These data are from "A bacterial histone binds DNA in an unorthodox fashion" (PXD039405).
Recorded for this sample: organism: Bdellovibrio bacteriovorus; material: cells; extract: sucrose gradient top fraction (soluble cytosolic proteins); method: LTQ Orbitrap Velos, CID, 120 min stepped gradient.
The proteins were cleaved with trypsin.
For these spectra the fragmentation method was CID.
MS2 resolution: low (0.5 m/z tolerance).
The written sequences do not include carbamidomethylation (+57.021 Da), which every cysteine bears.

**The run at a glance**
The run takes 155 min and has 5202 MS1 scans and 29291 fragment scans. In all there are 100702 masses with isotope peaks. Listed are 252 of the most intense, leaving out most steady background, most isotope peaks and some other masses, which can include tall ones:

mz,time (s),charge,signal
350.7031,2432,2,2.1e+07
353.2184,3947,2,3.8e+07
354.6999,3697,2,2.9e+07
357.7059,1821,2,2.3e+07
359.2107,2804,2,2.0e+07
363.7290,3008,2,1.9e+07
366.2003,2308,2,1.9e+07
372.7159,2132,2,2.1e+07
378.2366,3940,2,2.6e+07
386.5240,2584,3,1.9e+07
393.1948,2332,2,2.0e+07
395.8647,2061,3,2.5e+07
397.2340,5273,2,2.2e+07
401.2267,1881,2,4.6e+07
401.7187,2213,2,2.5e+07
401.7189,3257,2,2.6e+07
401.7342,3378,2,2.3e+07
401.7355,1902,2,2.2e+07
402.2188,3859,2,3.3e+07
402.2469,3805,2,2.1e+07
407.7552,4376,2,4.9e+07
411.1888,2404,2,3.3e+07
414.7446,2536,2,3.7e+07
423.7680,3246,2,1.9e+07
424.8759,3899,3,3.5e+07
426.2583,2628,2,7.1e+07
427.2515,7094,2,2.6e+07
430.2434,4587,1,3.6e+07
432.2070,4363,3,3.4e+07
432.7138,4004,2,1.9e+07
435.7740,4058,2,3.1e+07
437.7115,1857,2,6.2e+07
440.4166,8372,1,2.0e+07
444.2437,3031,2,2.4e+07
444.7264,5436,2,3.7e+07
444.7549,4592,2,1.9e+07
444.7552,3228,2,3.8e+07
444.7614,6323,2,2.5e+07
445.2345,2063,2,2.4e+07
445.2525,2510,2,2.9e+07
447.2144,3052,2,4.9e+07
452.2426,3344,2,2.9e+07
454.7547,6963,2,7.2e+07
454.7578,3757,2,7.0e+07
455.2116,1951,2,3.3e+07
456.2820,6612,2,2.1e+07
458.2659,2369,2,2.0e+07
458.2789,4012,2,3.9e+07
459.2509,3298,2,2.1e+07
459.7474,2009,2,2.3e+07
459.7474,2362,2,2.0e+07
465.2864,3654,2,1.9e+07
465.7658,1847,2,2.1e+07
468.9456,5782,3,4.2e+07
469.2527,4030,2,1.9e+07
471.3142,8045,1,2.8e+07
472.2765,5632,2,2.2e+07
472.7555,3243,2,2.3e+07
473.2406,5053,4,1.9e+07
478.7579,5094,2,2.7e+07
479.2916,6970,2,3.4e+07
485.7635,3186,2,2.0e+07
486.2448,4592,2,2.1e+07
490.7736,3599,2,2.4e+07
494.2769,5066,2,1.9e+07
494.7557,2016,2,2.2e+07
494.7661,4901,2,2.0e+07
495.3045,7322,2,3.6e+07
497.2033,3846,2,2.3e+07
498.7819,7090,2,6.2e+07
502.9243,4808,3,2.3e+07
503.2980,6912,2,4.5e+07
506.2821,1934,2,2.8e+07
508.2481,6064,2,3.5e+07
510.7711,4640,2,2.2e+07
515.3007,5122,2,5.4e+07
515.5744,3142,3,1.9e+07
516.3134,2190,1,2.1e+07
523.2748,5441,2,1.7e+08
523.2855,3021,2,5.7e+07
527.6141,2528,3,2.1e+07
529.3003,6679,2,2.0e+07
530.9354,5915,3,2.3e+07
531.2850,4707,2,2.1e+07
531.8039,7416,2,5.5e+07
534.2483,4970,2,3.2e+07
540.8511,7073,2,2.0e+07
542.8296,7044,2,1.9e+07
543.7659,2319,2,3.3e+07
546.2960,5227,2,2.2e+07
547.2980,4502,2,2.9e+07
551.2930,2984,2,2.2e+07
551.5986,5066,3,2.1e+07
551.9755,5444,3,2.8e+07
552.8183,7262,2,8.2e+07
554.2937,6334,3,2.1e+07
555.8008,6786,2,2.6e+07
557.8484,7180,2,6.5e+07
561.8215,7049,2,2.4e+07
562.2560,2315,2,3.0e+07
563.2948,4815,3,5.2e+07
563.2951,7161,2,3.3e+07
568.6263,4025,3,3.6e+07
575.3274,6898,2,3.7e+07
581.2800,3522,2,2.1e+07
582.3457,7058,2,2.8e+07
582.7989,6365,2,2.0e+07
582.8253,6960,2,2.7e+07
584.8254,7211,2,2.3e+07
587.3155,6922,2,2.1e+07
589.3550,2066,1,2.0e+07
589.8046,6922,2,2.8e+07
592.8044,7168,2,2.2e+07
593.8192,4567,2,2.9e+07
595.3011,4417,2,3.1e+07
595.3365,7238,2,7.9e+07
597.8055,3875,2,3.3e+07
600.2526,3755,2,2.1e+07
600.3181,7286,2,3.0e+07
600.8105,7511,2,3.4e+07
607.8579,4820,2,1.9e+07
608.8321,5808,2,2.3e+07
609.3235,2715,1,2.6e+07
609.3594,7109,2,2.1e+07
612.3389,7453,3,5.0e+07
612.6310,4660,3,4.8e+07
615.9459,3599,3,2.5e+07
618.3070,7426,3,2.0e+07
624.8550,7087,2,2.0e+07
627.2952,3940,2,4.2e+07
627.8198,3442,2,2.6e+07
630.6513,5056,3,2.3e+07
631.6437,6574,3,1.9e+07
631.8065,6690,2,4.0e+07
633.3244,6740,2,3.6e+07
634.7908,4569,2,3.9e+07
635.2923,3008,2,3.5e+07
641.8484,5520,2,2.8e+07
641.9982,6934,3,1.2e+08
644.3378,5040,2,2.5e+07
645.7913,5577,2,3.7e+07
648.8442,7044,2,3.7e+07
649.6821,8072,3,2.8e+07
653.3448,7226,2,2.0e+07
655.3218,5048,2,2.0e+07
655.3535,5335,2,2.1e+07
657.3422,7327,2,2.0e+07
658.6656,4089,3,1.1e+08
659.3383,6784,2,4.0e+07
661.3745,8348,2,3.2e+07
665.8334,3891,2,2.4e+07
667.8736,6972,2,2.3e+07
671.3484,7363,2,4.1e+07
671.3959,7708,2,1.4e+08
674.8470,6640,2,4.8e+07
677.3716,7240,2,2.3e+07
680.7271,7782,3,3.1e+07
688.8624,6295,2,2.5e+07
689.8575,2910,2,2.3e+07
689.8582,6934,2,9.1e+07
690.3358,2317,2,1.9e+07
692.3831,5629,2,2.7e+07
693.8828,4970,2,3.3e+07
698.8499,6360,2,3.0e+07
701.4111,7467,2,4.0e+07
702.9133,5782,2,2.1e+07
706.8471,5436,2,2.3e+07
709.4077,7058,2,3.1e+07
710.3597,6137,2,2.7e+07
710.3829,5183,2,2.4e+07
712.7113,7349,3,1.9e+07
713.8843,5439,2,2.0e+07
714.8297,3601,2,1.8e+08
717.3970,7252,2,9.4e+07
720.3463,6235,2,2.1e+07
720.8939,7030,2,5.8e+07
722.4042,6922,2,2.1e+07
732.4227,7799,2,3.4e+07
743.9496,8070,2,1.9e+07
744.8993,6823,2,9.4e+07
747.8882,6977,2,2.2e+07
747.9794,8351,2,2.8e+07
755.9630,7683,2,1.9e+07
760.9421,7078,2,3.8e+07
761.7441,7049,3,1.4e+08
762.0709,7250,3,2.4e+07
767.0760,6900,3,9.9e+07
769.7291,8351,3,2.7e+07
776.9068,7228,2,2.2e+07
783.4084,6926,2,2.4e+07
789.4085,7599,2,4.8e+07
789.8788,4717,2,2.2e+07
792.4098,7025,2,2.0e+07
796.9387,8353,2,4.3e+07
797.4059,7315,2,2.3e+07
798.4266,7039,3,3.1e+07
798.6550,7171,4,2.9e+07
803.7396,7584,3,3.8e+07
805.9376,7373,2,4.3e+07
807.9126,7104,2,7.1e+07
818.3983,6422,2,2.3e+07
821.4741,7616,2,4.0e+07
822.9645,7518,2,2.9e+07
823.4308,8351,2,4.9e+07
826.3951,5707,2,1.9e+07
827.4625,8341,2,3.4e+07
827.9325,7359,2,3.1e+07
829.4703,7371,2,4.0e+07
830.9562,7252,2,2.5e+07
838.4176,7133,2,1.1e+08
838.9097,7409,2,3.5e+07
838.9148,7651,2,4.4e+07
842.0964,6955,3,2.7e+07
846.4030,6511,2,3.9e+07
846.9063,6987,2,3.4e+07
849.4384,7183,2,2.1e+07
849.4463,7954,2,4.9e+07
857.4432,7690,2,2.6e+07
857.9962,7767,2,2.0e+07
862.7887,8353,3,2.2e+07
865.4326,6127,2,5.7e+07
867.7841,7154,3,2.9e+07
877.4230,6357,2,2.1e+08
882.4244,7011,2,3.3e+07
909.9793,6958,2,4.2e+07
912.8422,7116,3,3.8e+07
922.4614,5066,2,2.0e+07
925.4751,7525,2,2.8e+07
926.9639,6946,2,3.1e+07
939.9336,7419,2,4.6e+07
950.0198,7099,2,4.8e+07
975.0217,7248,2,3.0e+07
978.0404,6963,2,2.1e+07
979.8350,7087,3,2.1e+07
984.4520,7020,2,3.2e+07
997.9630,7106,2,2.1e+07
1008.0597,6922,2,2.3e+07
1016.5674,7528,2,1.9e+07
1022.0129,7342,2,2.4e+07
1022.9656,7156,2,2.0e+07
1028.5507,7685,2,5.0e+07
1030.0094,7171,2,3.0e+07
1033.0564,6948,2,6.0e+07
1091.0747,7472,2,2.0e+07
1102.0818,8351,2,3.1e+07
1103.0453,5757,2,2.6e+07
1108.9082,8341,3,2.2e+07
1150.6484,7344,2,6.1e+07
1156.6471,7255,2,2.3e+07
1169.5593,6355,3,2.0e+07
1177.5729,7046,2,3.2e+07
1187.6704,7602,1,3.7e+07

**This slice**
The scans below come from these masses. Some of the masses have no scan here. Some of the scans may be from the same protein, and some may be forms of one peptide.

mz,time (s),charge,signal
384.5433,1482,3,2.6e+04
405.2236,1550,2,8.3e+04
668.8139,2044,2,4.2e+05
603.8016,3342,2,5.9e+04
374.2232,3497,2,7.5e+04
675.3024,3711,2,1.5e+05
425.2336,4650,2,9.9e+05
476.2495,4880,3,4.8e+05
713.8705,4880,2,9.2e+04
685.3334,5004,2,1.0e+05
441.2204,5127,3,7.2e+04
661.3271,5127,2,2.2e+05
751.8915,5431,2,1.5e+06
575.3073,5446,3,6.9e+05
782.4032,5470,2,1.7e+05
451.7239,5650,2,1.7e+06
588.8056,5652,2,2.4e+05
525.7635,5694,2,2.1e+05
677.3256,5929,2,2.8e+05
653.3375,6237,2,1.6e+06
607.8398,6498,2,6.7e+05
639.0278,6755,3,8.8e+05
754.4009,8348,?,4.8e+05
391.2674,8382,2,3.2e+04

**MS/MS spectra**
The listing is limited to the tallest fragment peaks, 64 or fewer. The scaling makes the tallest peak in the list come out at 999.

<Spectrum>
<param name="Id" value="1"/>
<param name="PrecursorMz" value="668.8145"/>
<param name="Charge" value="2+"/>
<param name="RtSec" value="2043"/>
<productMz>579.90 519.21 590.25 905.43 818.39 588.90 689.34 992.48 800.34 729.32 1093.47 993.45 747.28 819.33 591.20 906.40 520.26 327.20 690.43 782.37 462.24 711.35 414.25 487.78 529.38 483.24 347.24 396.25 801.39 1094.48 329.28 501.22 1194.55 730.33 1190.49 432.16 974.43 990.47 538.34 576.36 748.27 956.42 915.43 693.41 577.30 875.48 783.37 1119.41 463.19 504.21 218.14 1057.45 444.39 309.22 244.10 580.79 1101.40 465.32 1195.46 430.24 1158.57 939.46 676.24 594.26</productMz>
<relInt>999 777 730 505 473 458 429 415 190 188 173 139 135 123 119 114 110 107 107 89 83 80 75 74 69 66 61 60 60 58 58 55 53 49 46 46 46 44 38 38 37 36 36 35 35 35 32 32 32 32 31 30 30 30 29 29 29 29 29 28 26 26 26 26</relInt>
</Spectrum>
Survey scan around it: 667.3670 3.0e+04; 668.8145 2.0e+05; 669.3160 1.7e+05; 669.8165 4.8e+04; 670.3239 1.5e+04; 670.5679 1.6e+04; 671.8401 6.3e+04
Best match: AATTSSEVAGDEAK
Match confidence: near certain, 99%
Identified fragments:
- y2, 218.14
- y3, 347.24
- y4, 462.24
- y6, 590.25
- y7, 689.34
- y8, 818.39
- y9, 905.43
- y10, 992.48
- y11, 1093.47
- y12, 1194.55
- b3, 244.10
- b5, 432.16
- b8, 747.28
- b10, 875.48
- b11, 990.47
- b12, 1119.41
- b13, 1190.49
- y10-H2O, 974.43
- y12-H2O 2+, 588.90
- b4-H2O, 327.20
- b5-H2O, 414.25
- b8-H2O, 729.32
- b12-H2O, 1101.40
- y5 or b6, 519.21
- b9-H2O or y8-H2O, 800.34
- y4 isotope, 463.19
- y6 isotope, 591.20
- y7 isotope, 690.43
- b8-H2O isotope, 730.33
- b8 isotope, 748.27
- y8 isotope, 819.33
- y9 isotope, 906.40
- y10 isotope, 993.45
- y11 isotope, 1094.48
- y12 isotope, 1195.46

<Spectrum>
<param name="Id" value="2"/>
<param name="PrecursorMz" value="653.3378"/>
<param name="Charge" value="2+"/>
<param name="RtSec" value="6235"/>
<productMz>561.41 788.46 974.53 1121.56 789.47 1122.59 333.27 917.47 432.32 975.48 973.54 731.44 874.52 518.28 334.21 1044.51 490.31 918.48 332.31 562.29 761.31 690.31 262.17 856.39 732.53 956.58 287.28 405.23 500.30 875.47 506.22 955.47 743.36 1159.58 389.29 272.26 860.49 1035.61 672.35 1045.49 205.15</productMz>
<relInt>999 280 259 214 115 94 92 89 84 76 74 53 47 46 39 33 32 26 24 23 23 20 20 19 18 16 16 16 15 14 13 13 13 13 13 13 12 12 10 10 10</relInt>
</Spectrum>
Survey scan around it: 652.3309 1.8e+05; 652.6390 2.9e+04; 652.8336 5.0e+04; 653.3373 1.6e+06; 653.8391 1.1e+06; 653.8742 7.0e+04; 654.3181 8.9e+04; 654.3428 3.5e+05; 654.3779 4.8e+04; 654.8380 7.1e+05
Best match: AIFGEGDALVADK
Match confidence: near certain, 99%
Identified fragments:
- y2, 262.17
- y3, 333.27
- y4, 432.32
- y7, 731.44
- y8, 788.46
- y9, 917.47
- y10, 974.53
- y11, 1121.56
- y11 2+, 561.41
- b3, 332.31
- b4, 389.29
- b5, 518.28
- b7, 690.31
- b8, 761.31
- b9, 874.52
- b10, 973.54
- b11, 1044.51
- b12, 1159.58
- b5-H2O, 500.30
- b7-H2O, 672.35
- b8-H2O, 743.36
- a5, 490.31
- y7 isotope, 732.53
- y8 isotope, 789.47
- b9 isotope, 875.47
- y9 isotope, 918.48
- y10 isotope, 975.48
- b11 isotope, 1045.49
- y11 isotope, 1122.59

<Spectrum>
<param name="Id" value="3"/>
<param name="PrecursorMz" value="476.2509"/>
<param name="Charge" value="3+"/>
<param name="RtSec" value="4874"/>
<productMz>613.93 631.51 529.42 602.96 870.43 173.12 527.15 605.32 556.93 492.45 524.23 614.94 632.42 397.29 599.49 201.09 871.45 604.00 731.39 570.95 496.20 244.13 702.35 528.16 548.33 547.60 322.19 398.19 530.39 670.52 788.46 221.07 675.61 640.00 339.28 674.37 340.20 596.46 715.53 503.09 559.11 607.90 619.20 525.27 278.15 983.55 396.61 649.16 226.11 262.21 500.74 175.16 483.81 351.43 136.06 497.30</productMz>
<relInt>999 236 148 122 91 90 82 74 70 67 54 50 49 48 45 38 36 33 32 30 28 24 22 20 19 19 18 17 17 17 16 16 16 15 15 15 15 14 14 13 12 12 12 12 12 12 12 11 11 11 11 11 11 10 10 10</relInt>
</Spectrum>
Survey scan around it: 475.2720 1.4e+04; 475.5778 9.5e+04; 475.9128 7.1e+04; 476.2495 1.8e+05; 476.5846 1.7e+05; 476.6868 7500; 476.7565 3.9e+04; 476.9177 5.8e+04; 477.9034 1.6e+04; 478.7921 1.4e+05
Best match: SLNELPASMSHLK
Match confidence: near certain, 99%
Identified fragments:
- y3, 397.29
- y6, 702.35
- y8, 870.43
- y9 2+, 492.45
- y10 2+, 556.93
- y11 2+, 613.93
- b2, 201.09
- a2, 173.12
- a5, 529.42
- y3 isotope, 398.19
- y8 isotope, 871.45

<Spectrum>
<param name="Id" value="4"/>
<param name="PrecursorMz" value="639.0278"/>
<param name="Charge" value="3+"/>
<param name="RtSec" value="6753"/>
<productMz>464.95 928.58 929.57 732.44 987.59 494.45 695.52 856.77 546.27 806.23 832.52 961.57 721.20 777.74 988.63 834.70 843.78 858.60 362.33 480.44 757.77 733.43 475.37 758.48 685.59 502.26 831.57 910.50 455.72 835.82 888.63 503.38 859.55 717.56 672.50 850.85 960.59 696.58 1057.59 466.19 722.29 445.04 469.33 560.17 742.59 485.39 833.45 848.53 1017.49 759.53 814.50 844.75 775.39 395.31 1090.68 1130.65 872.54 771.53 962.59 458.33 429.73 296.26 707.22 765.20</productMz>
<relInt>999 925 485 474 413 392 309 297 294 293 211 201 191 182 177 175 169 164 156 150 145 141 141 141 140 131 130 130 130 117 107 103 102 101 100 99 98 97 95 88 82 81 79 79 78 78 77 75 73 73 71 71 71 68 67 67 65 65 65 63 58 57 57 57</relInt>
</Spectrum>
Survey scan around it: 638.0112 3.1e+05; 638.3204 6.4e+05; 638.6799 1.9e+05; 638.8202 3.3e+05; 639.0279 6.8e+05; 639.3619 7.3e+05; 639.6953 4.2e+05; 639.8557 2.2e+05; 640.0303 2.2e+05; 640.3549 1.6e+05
Best match: SKPVVIAYEPVWAIGTGK
Match confidence: toss-up, 45%
Alternative assignments: TKPVVVAYEPVWAIGTGK (toss-up, 45%)
Identified fragments (top candidate):
- y4, 362.33
- y5, 475.37
- y6, 546.27
- y7, 732.44
- y8, 831.57
- y9, 928.58
- y9 2+, 464.95
- y10, 1057.59
- y16 2+, 850.85
- b7, 695.52
- b8, 858.60
- b8 2+, 429.73
- b9, 987.59
- b9 2+, 494.45
- b12 2+, 685.59
- b13 2+, 721.20
- b14 2+, 777.74
- b15 2+, 806.23
- b16 2+, 856.77
- y5-NH3, 458.33
- y8-NH3, 814.50
- b3-NH3, 296.26
- b4-NH3, 395.31
- b9-H2O 2+, 485.39
- b7 isotope, 696.58
- y7 isotope, 733.43
- b8 isotope, 859.55
- y9 isotope, 929.57
- b9 isotope, 988.63

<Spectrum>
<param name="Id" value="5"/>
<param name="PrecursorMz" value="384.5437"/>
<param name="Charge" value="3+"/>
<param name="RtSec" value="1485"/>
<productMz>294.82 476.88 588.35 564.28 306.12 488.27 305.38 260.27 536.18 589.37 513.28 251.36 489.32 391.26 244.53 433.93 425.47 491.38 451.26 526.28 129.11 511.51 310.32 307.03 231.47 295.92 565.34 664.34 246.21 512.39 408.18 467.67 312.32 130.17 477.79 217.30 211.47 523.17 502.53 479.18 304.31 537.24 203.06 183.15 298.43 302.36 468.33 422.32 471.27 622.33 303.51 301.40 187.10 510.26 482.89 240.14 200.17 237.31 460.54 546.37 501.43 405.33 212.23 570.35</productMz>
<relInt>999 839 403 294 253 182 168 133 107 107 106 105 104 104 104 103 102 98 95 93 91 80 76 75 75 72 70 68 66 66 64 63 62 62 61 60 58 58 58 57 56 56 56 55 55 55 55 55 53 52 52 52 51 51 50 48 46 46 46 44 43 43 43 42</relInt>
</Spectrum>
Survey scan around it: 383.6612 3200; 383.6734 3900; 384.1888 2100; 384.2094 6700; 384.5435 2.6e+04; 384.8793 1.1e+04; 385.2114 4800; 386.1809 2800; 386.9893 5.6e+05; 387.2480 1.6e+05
Best match: no peptide assigned

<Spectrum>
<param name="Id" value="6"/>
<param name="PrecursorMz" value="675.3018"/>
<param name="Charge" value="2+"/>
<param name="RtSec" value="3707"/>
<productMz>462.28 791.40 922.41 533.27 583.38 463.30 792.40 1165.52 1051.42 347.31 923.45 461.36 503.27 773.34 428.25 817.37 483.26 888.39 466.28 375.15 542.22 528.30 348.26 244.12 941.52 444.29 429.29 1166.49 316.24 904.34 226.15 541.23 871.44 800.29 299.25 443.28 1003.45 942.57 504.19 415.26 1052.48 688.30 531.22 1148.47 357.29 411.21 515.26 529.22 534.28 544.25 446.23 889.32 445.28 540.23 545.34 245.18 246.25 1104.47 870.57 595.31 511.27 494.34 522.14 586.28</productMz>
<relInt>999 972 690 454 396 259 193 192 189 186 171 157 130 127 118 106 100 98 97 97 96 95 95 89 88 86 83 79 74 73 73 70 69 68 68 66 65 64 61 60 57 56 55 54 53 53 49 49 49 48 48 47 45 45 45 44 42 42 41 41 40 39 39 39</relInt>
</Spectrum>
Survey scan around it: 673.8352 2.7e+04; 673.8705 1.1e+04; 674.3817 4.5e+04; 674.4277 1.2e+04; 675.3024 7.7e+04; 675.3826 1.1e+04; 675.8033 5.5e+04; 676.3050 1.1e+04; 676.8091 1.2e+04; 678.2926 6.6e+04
Best match: ALNEMEEADTAR
Match confidence: near certain, 99%
Identified fragments:
- y3, 347.31
- y4, 462.28
- y5, 533.27
- y7, 791.40
- y8, 922.41
- y9, 1051.42
- y10, 1165.52
- y10 2+, 583.38
- b3, 299.25
- b4, 428.25
- b6, 688.30
- b7, 817.37
- b8, 888.39
- b9, 1003.45
- b10, 1104.47
- y4-H2O, 444.29
- y5-H2O, 515.26
- y7-H2O, 773.34
- y8-H2O, 904.34
- y10-NH3, 1148.47
- b4-NH3, 411.21
- b5-H2O, 541.23
- b5-NH3, 542.22
- b7-NH3, 800.29
- b8-NH3, 871.44
- a5, 531.22
- y4 isotope, 463.30
- y5 isotope, 534.28
- y7 isotope, 792.40
- b8 isotope, 889.32
- y8 isotope, 923.45
- y9 isotope, 1052.48
- y10 isotope, 1166.49

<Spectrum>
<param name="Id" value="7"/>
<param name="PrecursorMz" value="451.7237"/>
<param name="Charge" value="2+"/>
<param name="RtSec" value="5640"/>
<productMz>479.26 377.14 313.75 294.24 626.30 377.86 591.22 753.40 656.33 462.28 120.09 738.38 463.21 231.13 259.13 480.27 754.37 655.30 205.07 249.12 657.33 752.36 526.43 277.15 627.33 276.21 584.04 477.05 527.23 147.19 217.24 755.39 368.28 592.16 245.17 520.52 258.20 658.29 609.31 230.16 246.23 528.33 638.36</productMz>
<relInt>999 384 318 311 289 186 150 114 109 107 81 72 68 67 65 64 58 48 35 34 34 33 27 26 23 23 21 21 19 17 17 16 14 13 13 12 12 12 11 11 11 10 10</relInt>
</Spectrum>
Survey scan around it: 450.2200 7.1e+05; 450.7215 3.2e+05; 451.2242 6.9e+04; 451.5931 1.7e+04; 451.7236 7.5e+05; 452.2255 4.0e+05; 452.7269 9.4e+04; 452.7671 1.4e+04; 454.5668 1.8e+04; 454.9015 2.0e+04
Best match: EFFGQFK
Match confidence: very likely, 95%
Identified fragments:
- y2, 294.24
- y4, 479.26
- y5, 626.30
- y5 2+, 313.75
- y2-H2O, 276.21
- y4-NH3, 462.28
- b2-H2O, 259.13
- b5-H2O, 591.22
- b6-H2O, 738.38
- a2, 249.12
- imm F, 120.09
- y4 isotope, 480.27
- y5 isotope, 627.33

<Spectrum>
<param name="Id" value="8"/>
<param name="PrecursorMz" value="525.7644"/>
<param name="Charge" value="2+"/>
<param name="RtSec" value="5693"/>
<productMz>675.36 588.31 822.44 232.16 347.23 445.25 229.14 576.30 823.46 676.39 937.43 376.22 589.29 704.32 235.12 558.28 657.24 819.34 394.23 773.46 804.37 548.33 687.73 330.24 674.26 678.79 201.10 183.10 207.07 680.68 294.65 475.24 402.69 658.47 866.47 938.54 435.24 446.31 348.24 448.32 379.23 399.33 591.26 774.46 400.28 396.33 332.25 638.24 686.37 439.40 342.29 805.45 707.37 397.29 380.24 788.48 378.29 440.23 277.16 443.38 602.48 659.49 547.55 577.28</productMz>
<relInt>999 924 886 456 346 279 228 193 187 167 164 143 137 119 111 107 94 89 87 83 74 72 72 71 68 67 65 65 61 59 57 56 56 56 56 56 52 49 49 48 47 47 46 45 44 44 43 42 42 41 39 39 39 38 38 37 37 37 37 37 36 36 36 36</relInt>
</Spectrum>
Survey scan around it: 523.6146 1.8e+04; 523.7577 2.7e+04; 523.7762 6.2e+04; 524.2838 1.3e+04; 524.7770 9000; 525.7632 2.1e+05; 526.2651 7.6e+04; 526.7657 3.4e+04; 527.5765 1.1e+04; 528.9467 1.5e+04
Best match: LDFSLQDGR
Match confidence: near certain, 99%
Identified fragments:
- y2, 232.16
- y3, 347.23
- y4, 475.24
- y5, 588.31
- y5 2+, 294.65
- y6, 675.36
- y7, 822.44
- y8, 937.43
- b2, 229.14
- b3, 376.22
- b5, 576.30
- b6, 704.32
- b7, 819.34
- y3-NH3, 330.24
- y7-H2O, 804.37
- b4-H2O, 445.25
- b5-H2O, 558.28
- b6-H2O, 686.37
- a2, 201.10
- a4, 435.24
- a5, 548.33
- b4-H2O isotope, 446.31
- b5 isotope, 577.28
- y5 isotope, 589.29
- y6 isotope, 676.39
- y7 isotope, 823.46
- y8 isotope, 938.54

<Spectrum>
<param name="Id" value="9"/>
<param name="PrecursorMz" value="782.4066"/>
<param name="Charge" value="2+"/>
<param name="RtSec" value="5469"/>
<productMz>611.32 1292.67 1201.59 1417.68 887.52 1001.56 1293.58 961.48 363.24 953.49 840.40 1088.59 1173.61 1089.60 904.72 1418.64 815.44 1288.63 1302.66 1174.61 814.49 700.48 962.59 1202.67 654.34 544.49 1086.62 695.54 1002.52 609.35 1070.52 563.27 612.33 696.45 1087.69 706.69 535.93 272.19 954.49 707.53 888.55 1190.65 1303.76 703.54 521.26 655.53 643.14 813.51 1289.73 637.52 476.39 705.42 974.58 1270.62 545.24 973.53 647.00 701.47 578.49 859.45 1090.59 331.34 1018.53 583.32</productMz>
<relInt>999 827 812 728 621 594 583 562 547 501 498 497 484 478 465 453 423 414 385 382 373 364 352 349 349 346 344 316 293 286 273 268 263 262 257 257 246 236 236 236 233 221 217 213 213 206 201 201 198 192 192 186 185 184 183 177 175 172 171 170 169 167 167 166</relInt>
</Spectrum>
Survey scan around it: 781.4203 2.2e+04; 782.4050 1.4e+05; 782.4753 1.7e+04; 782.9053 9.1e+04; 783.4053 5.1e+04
Best match: DRPLEIYNSLSEK
Match confidence: near certain, 99%
Identified fragments:
- y3, 363.24
- y4, 476.39
- y5, 563.27
- y7, 840.40
- y8, 953.49
- y11, 1292.67
- y11 2+, 647.00
- b2, 272.19
- b5, 611.32
- b7, 887.52
- b8, 1001.56
- b9, 1088.59
- b10, 1201.59
- b11, 1288.63
- b12, 1417.68
- b9-H2O, 1070.52
- b11-H2O, 1270.62
- a5, 583.32
- a7, 859.45
- a8, 973.53
- y5-H2O or b9 2+, 545.24
- b5 isotope, 612.33
- b7 isotope, 888.55
- y8 isotope, 954.49
- b8 isotope, 1002.52
- b10 isotope, 1202.67
- b11 isotope, 1289.73
- y11 isotope, 1293.58
- b12 isotope, 1418.64

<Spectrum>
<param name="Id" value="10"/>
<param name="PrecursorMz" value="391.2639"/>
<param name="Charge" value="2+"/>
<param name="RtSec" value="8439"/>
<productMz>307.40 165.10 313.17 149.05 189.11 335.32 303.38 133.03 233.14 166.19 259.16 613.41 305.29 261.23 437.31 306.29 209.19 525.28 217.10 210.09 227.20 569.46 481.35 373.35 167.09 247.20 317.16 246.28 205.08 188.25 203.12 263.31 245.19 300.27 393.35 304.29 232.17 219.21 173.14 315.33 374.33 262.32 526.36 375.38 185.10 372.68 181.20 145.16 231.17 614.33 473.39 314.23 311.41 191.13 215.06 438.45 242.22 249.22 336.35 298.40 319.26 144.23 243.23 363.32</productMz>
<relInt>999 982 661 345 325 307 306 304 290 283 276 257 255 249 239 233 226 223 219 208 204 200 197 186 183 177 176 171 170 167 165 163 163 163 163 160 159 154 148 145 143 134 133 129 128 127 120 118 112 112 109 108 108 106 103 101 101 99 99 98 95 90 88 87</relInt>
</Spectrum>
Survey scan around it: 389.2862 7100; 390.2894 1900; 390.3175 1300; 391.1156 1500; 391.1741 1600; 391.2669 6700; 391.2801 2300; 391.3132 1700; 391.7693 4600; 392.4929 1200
Best match: no confident match

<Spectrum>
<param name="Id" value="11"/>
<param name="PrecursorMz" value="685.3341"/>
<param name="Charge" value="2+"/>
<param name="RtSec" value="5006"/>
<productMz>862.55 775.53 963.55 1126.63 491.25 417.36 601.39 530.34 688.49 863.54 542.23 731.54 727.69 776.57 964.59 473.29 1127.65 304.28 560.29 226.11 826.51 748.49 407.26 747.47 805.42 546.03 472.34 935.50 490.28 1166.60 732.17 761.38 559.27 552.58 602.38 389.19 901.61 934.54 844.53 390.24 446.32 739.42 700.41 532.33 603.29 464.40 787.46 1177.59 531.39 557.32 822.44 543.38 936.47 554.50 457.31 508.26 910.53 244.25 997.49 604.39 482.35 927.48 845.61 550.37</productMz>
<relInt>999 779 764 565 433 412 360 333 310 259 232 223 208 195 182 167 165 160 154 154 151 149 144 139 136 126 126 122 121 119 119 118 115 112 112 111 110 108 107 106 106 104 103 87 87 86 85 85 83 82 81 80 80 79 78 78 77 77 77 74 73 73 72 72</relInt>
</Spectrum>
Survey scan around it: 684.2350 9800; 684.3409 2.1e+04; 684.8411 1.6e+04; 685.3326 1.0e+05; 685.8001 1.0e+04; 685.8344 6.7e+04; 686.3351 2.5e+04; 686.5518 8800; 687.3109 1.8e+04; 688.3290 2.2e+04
Best match: QDYTSSSALLER
Match confidence: near certain, 99%
Identified fragments:
- y2, 304.28
- y3, 417.36
- y4, 530.34
- y5, 601.39
- y6, 688.49
- y7, 775.53
- y8, 862.55
- y9, 963.55
- y9 2+, 482.35
- y10, 1126.63
- b2, 244.25
- b3, 407.26
- b4, 508.26
- y8-H2O, 844.53
- b2-H2O, 226.11
- b3-H2O, 389.19
- b4-H2O, 490.28
- b4-NH3, 491.25
- b8-H2O, 822.44
- b9-H2O, 935.50
- b11-H2O, 1177.59
- y4 isotope, 531.39
- y5 isotope, 602.38
- y7 isotope, 776.57
- y8 isotope, 863.54
- y9 isotope, 964.59
- y10 isotope, 1127.65

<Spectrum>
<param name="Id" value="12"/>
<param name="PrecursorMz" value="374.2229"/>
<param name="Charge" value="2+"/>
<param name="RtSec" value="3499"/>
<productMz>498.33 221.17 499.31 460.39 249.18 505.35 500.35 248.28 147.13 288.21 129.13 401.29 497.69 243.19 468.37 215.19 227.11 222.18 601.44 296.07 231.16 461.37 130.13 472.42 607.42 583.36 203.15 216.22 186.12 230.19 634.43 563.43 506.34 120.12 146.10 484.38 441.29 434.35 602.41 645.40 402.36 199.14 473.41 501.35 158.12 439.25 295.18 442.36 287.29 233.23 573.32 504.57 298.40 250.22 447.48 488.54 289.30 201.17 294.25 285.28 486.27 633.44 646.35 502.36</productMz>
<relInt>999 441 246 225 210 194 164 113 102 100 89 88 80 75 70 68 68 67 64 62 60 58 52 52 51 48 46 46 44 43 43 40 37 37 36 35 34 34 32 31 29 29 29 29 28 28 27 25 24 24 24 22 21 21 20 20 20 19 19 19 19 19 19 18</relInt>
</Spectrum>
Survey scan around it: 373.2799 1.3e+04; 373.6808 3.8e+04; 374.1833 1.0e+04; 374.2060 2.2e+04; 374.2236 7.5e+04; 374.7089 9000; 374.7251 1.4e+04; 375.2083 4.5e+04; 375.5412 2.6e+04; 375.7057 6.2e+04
Best match: unidentified

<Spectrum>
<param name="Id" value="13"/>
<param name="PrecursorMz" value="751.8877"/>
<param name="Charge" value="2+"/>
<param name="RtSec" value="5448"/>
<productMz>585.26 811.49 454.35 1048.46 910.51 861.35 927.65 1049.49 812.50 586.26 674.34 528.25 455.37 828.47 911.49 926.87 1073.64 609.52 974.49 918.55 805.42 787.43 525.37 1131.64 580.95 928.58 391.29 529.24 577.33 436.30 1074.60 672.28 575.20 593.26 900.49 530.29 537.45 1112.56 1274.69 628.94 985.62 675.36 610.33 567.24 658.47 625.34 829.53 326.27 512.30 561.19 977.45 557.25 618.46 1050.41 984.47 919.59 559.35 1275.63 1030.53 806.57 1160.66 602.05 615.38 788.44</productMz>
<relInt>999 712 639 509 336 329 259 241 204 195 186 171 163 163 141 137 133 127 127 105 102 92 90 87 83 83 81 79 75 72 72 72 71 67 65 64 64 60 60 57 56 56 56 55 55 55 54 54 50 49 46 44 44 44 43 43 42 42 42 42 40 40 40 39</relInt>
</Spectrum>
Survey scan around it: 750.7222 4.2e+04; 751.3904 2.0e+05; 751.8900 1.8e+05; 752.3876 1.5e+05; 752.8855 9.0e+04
Best match: DLGGSYVLIGHSER
Match confidence: very likely, 90%
Identified fragments:
- y3, 391.29
- y4, 528.25
- y5, 585.26
- y7, 811.49
- y8, 910.51
- y9, 1073.64
- y9 2+, 537.45
- y10, 1160.66
- y10 2+, 580.95
- y11 2+, 609.52
- y12, 1274.69
- b6, 593.26
- b8, 805.42
- b9, 918.55
- b11, 1112.56
- y5-H2O, 567.24
- b6-H2O, 575.20
- b7-H2O, 674.34
- b8-H2O, 787.43
- b9-H2O, 900.49
- y4 isotope, 529.24
- y5 isotope, 586.26
- b7-H2O isotope, 675.36
- b8-H2O isotope, 788.44
- b8 isotope, 806.57
- y7 isotope, 812.50
- y8 isotope, 911.49
- b9 isotope, 919.59
- y9 isotope, 1074.60
- y12 isotope, 1275.63

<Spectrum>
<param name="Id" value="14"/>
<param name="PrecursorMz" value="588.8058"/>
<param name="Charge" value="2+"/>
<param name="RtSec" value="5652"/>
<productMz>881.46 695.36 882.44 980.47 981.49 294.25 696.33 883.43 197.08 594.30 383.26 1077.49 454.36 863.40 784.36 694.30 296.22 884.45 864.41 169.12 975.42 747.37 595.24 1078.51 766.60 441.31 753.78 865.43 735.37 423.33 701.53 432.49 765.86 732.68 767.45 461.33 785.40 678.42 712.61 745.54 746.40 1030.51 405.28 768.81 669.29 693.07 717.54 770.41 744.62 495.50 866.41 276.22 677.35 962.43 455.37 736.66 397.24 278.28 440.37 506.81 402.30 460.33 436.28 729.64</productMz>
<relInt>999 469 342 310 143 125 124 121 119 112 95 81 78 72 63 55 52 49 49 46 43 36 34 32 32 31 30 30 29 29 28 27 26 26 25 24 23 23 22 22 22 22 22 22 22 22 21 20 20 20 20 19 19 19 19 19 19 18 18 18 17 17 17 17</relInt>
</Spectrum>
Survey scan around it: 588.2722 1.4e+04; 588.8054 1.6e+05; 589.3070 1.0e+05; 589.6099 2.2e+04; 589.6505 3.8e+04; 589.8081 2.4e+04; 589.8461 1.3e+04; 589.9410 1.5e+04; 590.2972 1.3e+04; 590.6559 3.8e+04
Best match: VPVWTGNEFK
Match confidence: near certain, 99%
Identified fragments:
- y2, 294.25
- y3, 423.33
- y5, 594.30
- y6, 695.36
- y7, 881.46
- y7 2+, 441.31
- y8, 980.47
- y9, 1077.49
- b2, 197.08
- b3, 296.22
- b9, 1030.51
- y2-H2O, 276.22
- y3-H2O, 405.28
- y6-H2O, 677.35
- y6-NH3, 678.42
- y7-H2O, 863.40
- a2, 169.12
- a4, 454.36
- y5 isotope, 595.24
- y6 isotope, 696.33
- y7 isotope, 882.44
- y8 isotope, 981.49
- y9 isotope, 1078.51

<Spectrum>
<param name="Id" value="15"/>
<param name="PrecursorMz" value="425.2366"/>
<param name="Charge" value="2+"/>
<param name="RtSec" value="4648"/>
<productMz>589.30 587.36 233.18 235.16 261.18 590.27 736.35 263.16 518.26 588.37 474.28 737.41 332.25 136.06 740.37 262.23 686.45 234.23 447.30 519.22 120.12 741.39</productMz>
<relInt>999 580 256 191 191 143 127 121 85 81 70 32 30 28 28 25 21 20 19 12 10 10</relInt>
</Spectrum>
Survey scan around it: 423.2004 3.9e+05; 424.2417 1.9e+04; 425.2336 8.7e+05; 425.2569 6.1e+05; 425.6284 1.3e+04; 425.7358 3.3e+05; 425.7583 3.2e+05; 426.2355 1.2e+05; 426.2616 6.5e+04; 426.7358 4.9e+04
Best match: IFAANWK
Match confidence: very likely, 90%
Identified fragments:
- y3, 447.30
- y4, 518.26
- y5, 589.30
- y6, 736.35
- b2, 261.18
- b3, 332.25
- b6-NH3, 686.45
- a2, 233.18
- imm F, 120.12
- y4 isotope, 519.22
- y5 isotope, 590.27
- y6 isotope, 737.41

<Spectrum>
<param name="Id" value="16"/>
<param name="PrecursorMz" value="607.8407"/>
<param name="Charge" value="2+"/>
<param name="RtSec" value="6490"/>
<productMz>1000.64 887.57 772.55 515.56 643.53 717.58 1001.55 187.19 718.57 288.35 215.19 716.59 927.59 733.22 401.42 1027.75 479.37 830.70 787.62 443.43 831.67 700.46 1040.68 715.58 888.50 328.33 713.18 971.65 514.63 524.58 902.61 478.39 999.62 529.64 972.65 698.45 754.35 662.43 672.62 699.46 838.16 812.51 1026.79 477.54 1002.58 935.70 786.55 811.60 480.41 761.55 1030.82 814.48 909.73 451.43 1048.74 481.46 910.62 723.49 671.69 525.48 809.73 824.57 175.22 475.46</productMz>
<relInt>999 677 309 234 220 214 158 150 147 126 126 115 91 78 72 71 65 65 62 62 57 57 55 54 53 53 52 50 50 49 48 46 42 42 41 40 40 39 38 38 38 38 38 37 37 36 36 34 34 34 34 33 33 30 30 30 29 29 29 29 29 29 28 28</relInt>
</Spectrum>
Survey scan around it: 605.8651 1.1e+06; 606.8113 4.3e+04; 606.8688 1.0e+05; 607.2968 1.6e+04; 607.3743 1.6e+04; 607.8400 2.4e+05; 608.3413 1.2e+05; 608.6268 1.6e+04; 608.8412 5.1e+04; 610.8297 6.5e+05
Best match: TLLDEQNILR
Match confidence: near certain, 99%
Identified fragments:
- y1, 175.22
- y2, 288.35
- y3, 401.42
- y4, 515.56
- y5, 643.53
- y6, 772.55
- y7, 887.57
- y8, 1000.64
- b2, 215.19
- b3, 328.33
- b4, 443.43
- b6, 700.46
- b7, 814.48
- b8, 927.59
- b9, 1040.68
- a2, 187.19
- a7, 786.55
- y7 isotope, 888.50
- y8 isotope, 1001.55

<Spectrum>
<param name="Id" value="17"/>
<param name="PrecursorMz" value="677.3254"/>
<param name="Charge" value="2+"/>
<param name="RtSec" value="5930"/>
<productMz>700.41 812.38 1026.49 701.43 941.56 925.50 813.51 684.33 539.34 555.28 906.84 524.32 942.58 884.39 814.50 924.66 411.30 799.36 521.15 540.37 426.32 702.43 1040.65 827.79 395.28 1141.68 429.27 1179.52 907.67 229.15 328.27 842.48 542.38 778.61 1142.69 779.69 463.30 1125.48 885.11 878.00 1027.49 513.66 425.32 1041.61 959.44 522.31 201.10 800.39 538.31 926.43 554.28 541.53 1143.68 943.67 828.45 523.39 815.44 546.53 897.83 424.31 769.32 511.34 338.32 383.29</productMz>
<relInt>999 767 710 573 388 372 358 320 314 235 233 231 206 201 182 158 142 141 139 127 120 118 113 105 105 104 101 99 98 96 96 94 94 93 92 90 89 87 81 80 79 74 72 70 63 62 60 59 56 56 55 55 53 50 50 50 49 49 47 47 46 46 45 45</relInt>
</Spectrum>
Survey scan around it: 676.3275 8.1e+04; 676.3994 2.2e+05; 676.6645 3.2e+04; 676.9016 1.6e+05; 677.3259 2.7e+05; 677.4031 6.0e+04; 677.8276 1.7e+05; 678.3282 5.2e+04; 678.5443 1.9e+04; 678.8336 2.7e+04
Best match: DLVTLQECGYR
Match confidence: near certain, 99%
Identified fragments:
- y2, 338.32
- y3, 395.28
- y4, 555.28
- y5, 684.33
- y6, 812.38
- y7, 925.50
- y7 2+, 463.30
- y8, 1026.49
- y9, 1125.48
- b2, 229.15
- b3, 328.27
- b4, 429.27
- b5, 542.38
- b7, 799.36
- b8, 959.44
- b10, 1179.52
- y4-NH3, 538.31
- y9-H2O 2+, 554.28
- b4-H2O, 411.30
- b5-H2O, 524.32
- b8-H2O, 941.56
- a2, 201.10
- b7 isotope, 800.39
- y6 isotope, 813.51
- y7 isotope, 926.43
- b8-H2O isotope, 942.58
- y8 isotope, 1027.49

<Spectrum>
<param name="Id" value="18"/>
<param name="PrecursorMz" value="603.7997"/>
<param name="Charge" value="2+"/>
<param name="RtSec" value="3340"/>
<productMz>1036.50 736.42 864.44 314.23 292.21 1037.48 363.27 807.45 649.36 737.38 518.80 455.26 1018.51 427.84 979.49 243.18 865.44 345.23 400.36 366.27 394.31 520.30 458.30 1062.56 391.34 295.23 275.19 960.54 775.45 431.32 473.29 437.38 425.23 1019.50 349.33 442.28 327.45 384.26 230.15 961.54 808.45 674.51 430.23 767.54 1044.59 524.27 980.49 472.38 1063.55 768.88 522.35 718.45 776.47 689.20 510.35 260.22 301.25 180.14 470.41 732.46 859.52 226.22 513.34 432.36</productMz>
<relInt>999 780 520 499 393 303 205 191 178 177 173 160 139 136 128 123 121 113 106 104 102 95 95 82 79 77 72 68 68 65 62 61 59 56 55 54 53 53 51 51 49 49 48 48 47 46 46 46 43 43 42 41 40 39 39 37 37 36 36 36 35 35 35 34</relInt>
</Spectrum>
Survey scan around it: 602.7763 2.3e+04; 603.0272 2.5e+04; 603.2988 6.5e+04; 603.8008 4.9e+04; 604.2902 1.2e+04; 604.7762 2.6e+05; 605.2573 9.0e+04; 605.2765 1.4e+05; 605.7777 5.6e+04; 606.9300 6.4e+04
Best match: no reliable match

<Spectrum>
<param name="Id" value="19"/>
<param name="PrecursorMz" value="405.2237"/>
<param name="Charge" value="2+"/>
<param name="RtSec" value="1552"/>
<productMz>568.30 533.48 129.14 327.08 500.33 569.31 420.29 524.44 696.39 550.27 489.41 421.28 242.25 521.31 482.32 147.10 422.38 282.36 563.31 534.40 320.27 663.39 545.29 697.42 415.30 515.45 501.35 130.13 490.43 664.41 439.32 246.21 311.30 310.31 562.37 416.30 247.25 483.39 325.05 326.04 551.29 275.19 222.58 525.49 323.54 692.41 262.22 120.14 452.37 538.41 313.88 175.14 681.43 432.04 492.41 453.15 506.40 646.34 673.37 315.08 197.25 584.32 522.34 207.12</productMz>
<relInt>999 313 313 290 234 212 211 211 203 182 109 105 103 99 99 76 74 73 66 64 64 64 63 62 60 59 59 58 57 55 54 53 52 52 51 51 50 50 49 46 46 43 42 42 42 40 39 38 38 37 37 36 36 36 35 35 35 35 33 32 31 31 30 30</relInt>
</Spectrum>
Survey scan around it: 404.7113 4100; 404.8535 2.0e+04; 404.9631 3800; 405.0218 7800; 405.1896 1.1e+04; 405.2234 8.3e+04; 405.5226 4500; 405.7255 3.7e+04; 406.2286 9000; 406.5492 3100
Best match: unassigned

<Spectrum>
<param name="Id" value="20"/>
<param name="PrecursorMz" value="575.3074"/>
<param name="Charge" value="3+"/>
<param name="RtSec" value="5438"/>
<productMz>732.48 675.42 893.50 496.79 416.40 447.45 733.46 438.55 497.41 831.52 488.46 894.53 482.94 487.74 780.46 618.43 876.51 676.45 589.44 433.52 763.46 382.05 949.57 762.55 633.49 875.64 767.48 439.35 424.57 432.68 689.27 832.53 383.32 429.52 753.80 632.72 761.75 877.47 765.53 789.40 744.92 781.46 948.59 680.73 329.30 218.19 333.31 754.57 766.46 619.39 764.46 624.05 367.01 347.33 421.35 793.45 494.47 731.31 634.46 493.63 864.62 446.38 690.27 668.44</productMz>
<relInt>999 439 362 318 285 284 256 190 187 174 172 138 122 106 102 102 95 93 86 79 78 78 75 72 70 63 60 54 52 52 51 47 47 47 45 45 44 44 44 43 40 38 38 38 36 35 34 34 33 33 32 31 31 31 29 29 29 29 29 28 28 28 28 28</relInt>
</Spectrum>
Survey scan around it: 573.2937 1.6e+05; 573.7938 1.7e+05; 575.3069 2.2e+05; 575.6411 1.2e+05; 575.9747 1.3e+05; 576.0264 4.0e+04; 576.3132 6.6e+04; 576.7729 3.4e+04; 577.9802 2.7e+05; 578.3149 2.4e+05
Best match: QPHVNGFLVGGASLEAK
Match confidence: near certain, 99%
Identified fragments:
- y2, 218.19
- y3, 347.33
- y6, 618.43
- y7, 675.42
- y8, 732.48
- y9, 831.52
- y9 2+, 416.40
- b7, 780.46
- b8, 893.50
- b8 2+, 447.45
- b9 2+, 496.79
- b12 2+, 589.44
- y3-H2O, 329.30
- b7-NH3, 763.46
- b8-NH3, 876.51
- b8-H2O 2+, 438.55
- b9-H2O 2+, 487.74
- y6 isotope, 619.39
- y7 isotope, 676.45
- y8 isotope, 733.46
- b7-NH3 isotope, 764.46
- b7 isotope, 781.46
- y9 isotope, 832.53
- b8-NH3 isotope, 877.47
- b8 isotope, 894.53

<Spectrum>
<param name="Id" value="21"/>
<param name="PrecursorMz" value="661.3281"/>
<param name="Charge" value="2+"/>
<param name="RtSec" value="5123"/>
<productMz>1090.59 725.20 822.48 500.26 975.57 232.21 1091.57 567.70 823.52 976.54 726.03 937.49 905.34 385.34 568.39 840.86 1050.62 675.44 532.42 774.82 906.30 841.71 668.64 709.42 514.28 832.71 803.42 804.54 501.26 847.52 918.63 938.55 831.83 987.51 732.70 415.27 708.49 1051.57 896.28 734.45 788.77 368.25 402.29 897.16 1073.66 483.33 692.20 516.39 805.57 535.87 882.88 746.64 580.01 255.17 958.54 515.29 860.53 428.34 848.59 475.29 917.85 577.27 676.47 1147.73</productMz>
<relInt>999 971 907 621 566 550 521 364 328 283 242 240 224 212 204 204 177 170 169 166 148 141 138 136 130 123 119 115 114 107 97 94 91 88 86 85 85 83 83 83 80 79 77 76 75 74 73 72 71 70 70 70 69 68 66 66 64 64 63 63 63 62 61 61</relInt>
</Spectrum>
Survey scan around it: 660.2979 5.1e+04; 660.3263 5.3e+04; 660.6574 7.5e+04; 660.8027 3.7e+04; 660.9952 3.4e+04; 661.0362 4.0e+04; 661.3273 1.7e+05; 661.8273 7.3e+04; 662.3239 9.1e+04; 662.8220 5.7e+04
Relative to scan 8, the neutral mass is about 271.13 Da heavier. The peaks in common include that scan's y2, y4, y6, y7 and y8. Moved by the same mass: that scan's b2 to 500.26 (b4 here), b5 to 847.52 (b7 here), b6 to 975.57 (b8 here), b7 to 1090.59 (b9 here).
Best match: DRLDFSLQDGR
Match confidence: near certain, 99%
Identified fragments:
- y2, 232.21
- y4, 475.29
- y6, 675.44
- y7, 822.48
- y8, 937.49
- y9, 1050.62
- b3, 385.34
- b4, 500.26
- b6, 734.45
- b7, 847.52
- b8, 975.57
- b9, 1090.59
- b10, 1147.73
- b2-NH3, 255.17
- b3-NH3, 368.25
- b4-NH3, 483.33
- b8-NH3, 958.54
- b9-NH3, 1073.66
- b4 isotope, 501.26
- y6 isotope, 676.47
- y7 isotope, 823.52
- b7 isotope, 848.59
- y8 isotope, 938.55
- b8 isotope, 976.54
- y9 isotope, 1051.57
- b9 isotope, 1091.57

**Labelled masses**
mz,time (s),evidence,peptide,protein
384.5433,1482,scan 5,unlabelled,-
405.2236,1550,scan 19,unlabelled,-
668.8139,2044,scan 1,AATTSSEVAGDEAK,mltE
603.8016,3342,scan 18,unlabelled,-
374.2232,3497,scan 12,unlabelled,-
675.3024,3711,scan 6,ALNEMEEADTAR,mltE
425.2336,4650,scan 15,IFAANWK,tpiA
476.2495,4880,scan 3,SLNELPASMSHLK,Bd2056
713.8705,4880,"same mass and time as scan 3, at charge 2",SLNELPASMSHLK,Bd2056
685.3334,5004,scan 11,QDYTSSSALLER,mltE
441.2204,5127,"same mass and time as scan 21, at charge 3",DRLDFSLQDGR,Bd2056
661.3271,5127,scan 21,DRLDFSLQDGR,Bd2056
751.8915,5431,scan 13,DLGGSYVLIGHSER,tpiA
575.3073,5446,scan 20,QPHVNGFLVGGASLEAK,tpiA
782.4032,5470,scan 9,DRPLEIYNSLSEK,mltE
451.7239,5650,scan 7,EFFGQFK,tpiA
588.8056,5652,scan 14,VPVWTGNEFK,Bd2056
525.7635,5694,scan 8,LDFSLQDGR,Bd2056
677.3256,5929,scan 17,DLVTLQECGYR,Bd2056
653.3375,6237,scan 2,AIFGEGDALVADK,tpiA
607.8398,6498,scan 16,TLLDEQNILR,Bd2056
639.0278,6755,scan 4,SKPVVIAYEPVWAIGTGK (only a guess),-
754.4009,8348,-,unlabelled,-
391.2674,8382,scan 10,unlabelled,-

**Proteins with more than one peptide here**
- Scans 1, 6, 9 and 11: 4 peptides of Putative soluble lytic transglycosylase (mltE, Q6MNV6). These scans cover residues 227-240, 279-291, 297-308 and 394-405 of its 742 residues.
- Scans 2, 7, 13, 15 and 20: 5 peptides of Triosephosphate isomerase (tpiA, Q6MP18). These scans cover residues 4-10, 20-26, 83-96, 98-110 and 217-233 of its 241 residues.
- Scans 3, 8, 14, 16, 17 and 21: 6 peptides of Uncharacterized RNA methyltransferase Bd2056 (Bd2056, Q6MLF5). These scans cover residues 72-82, 148-157, 173-182, 274-286 and 351-361 of its 388 residues.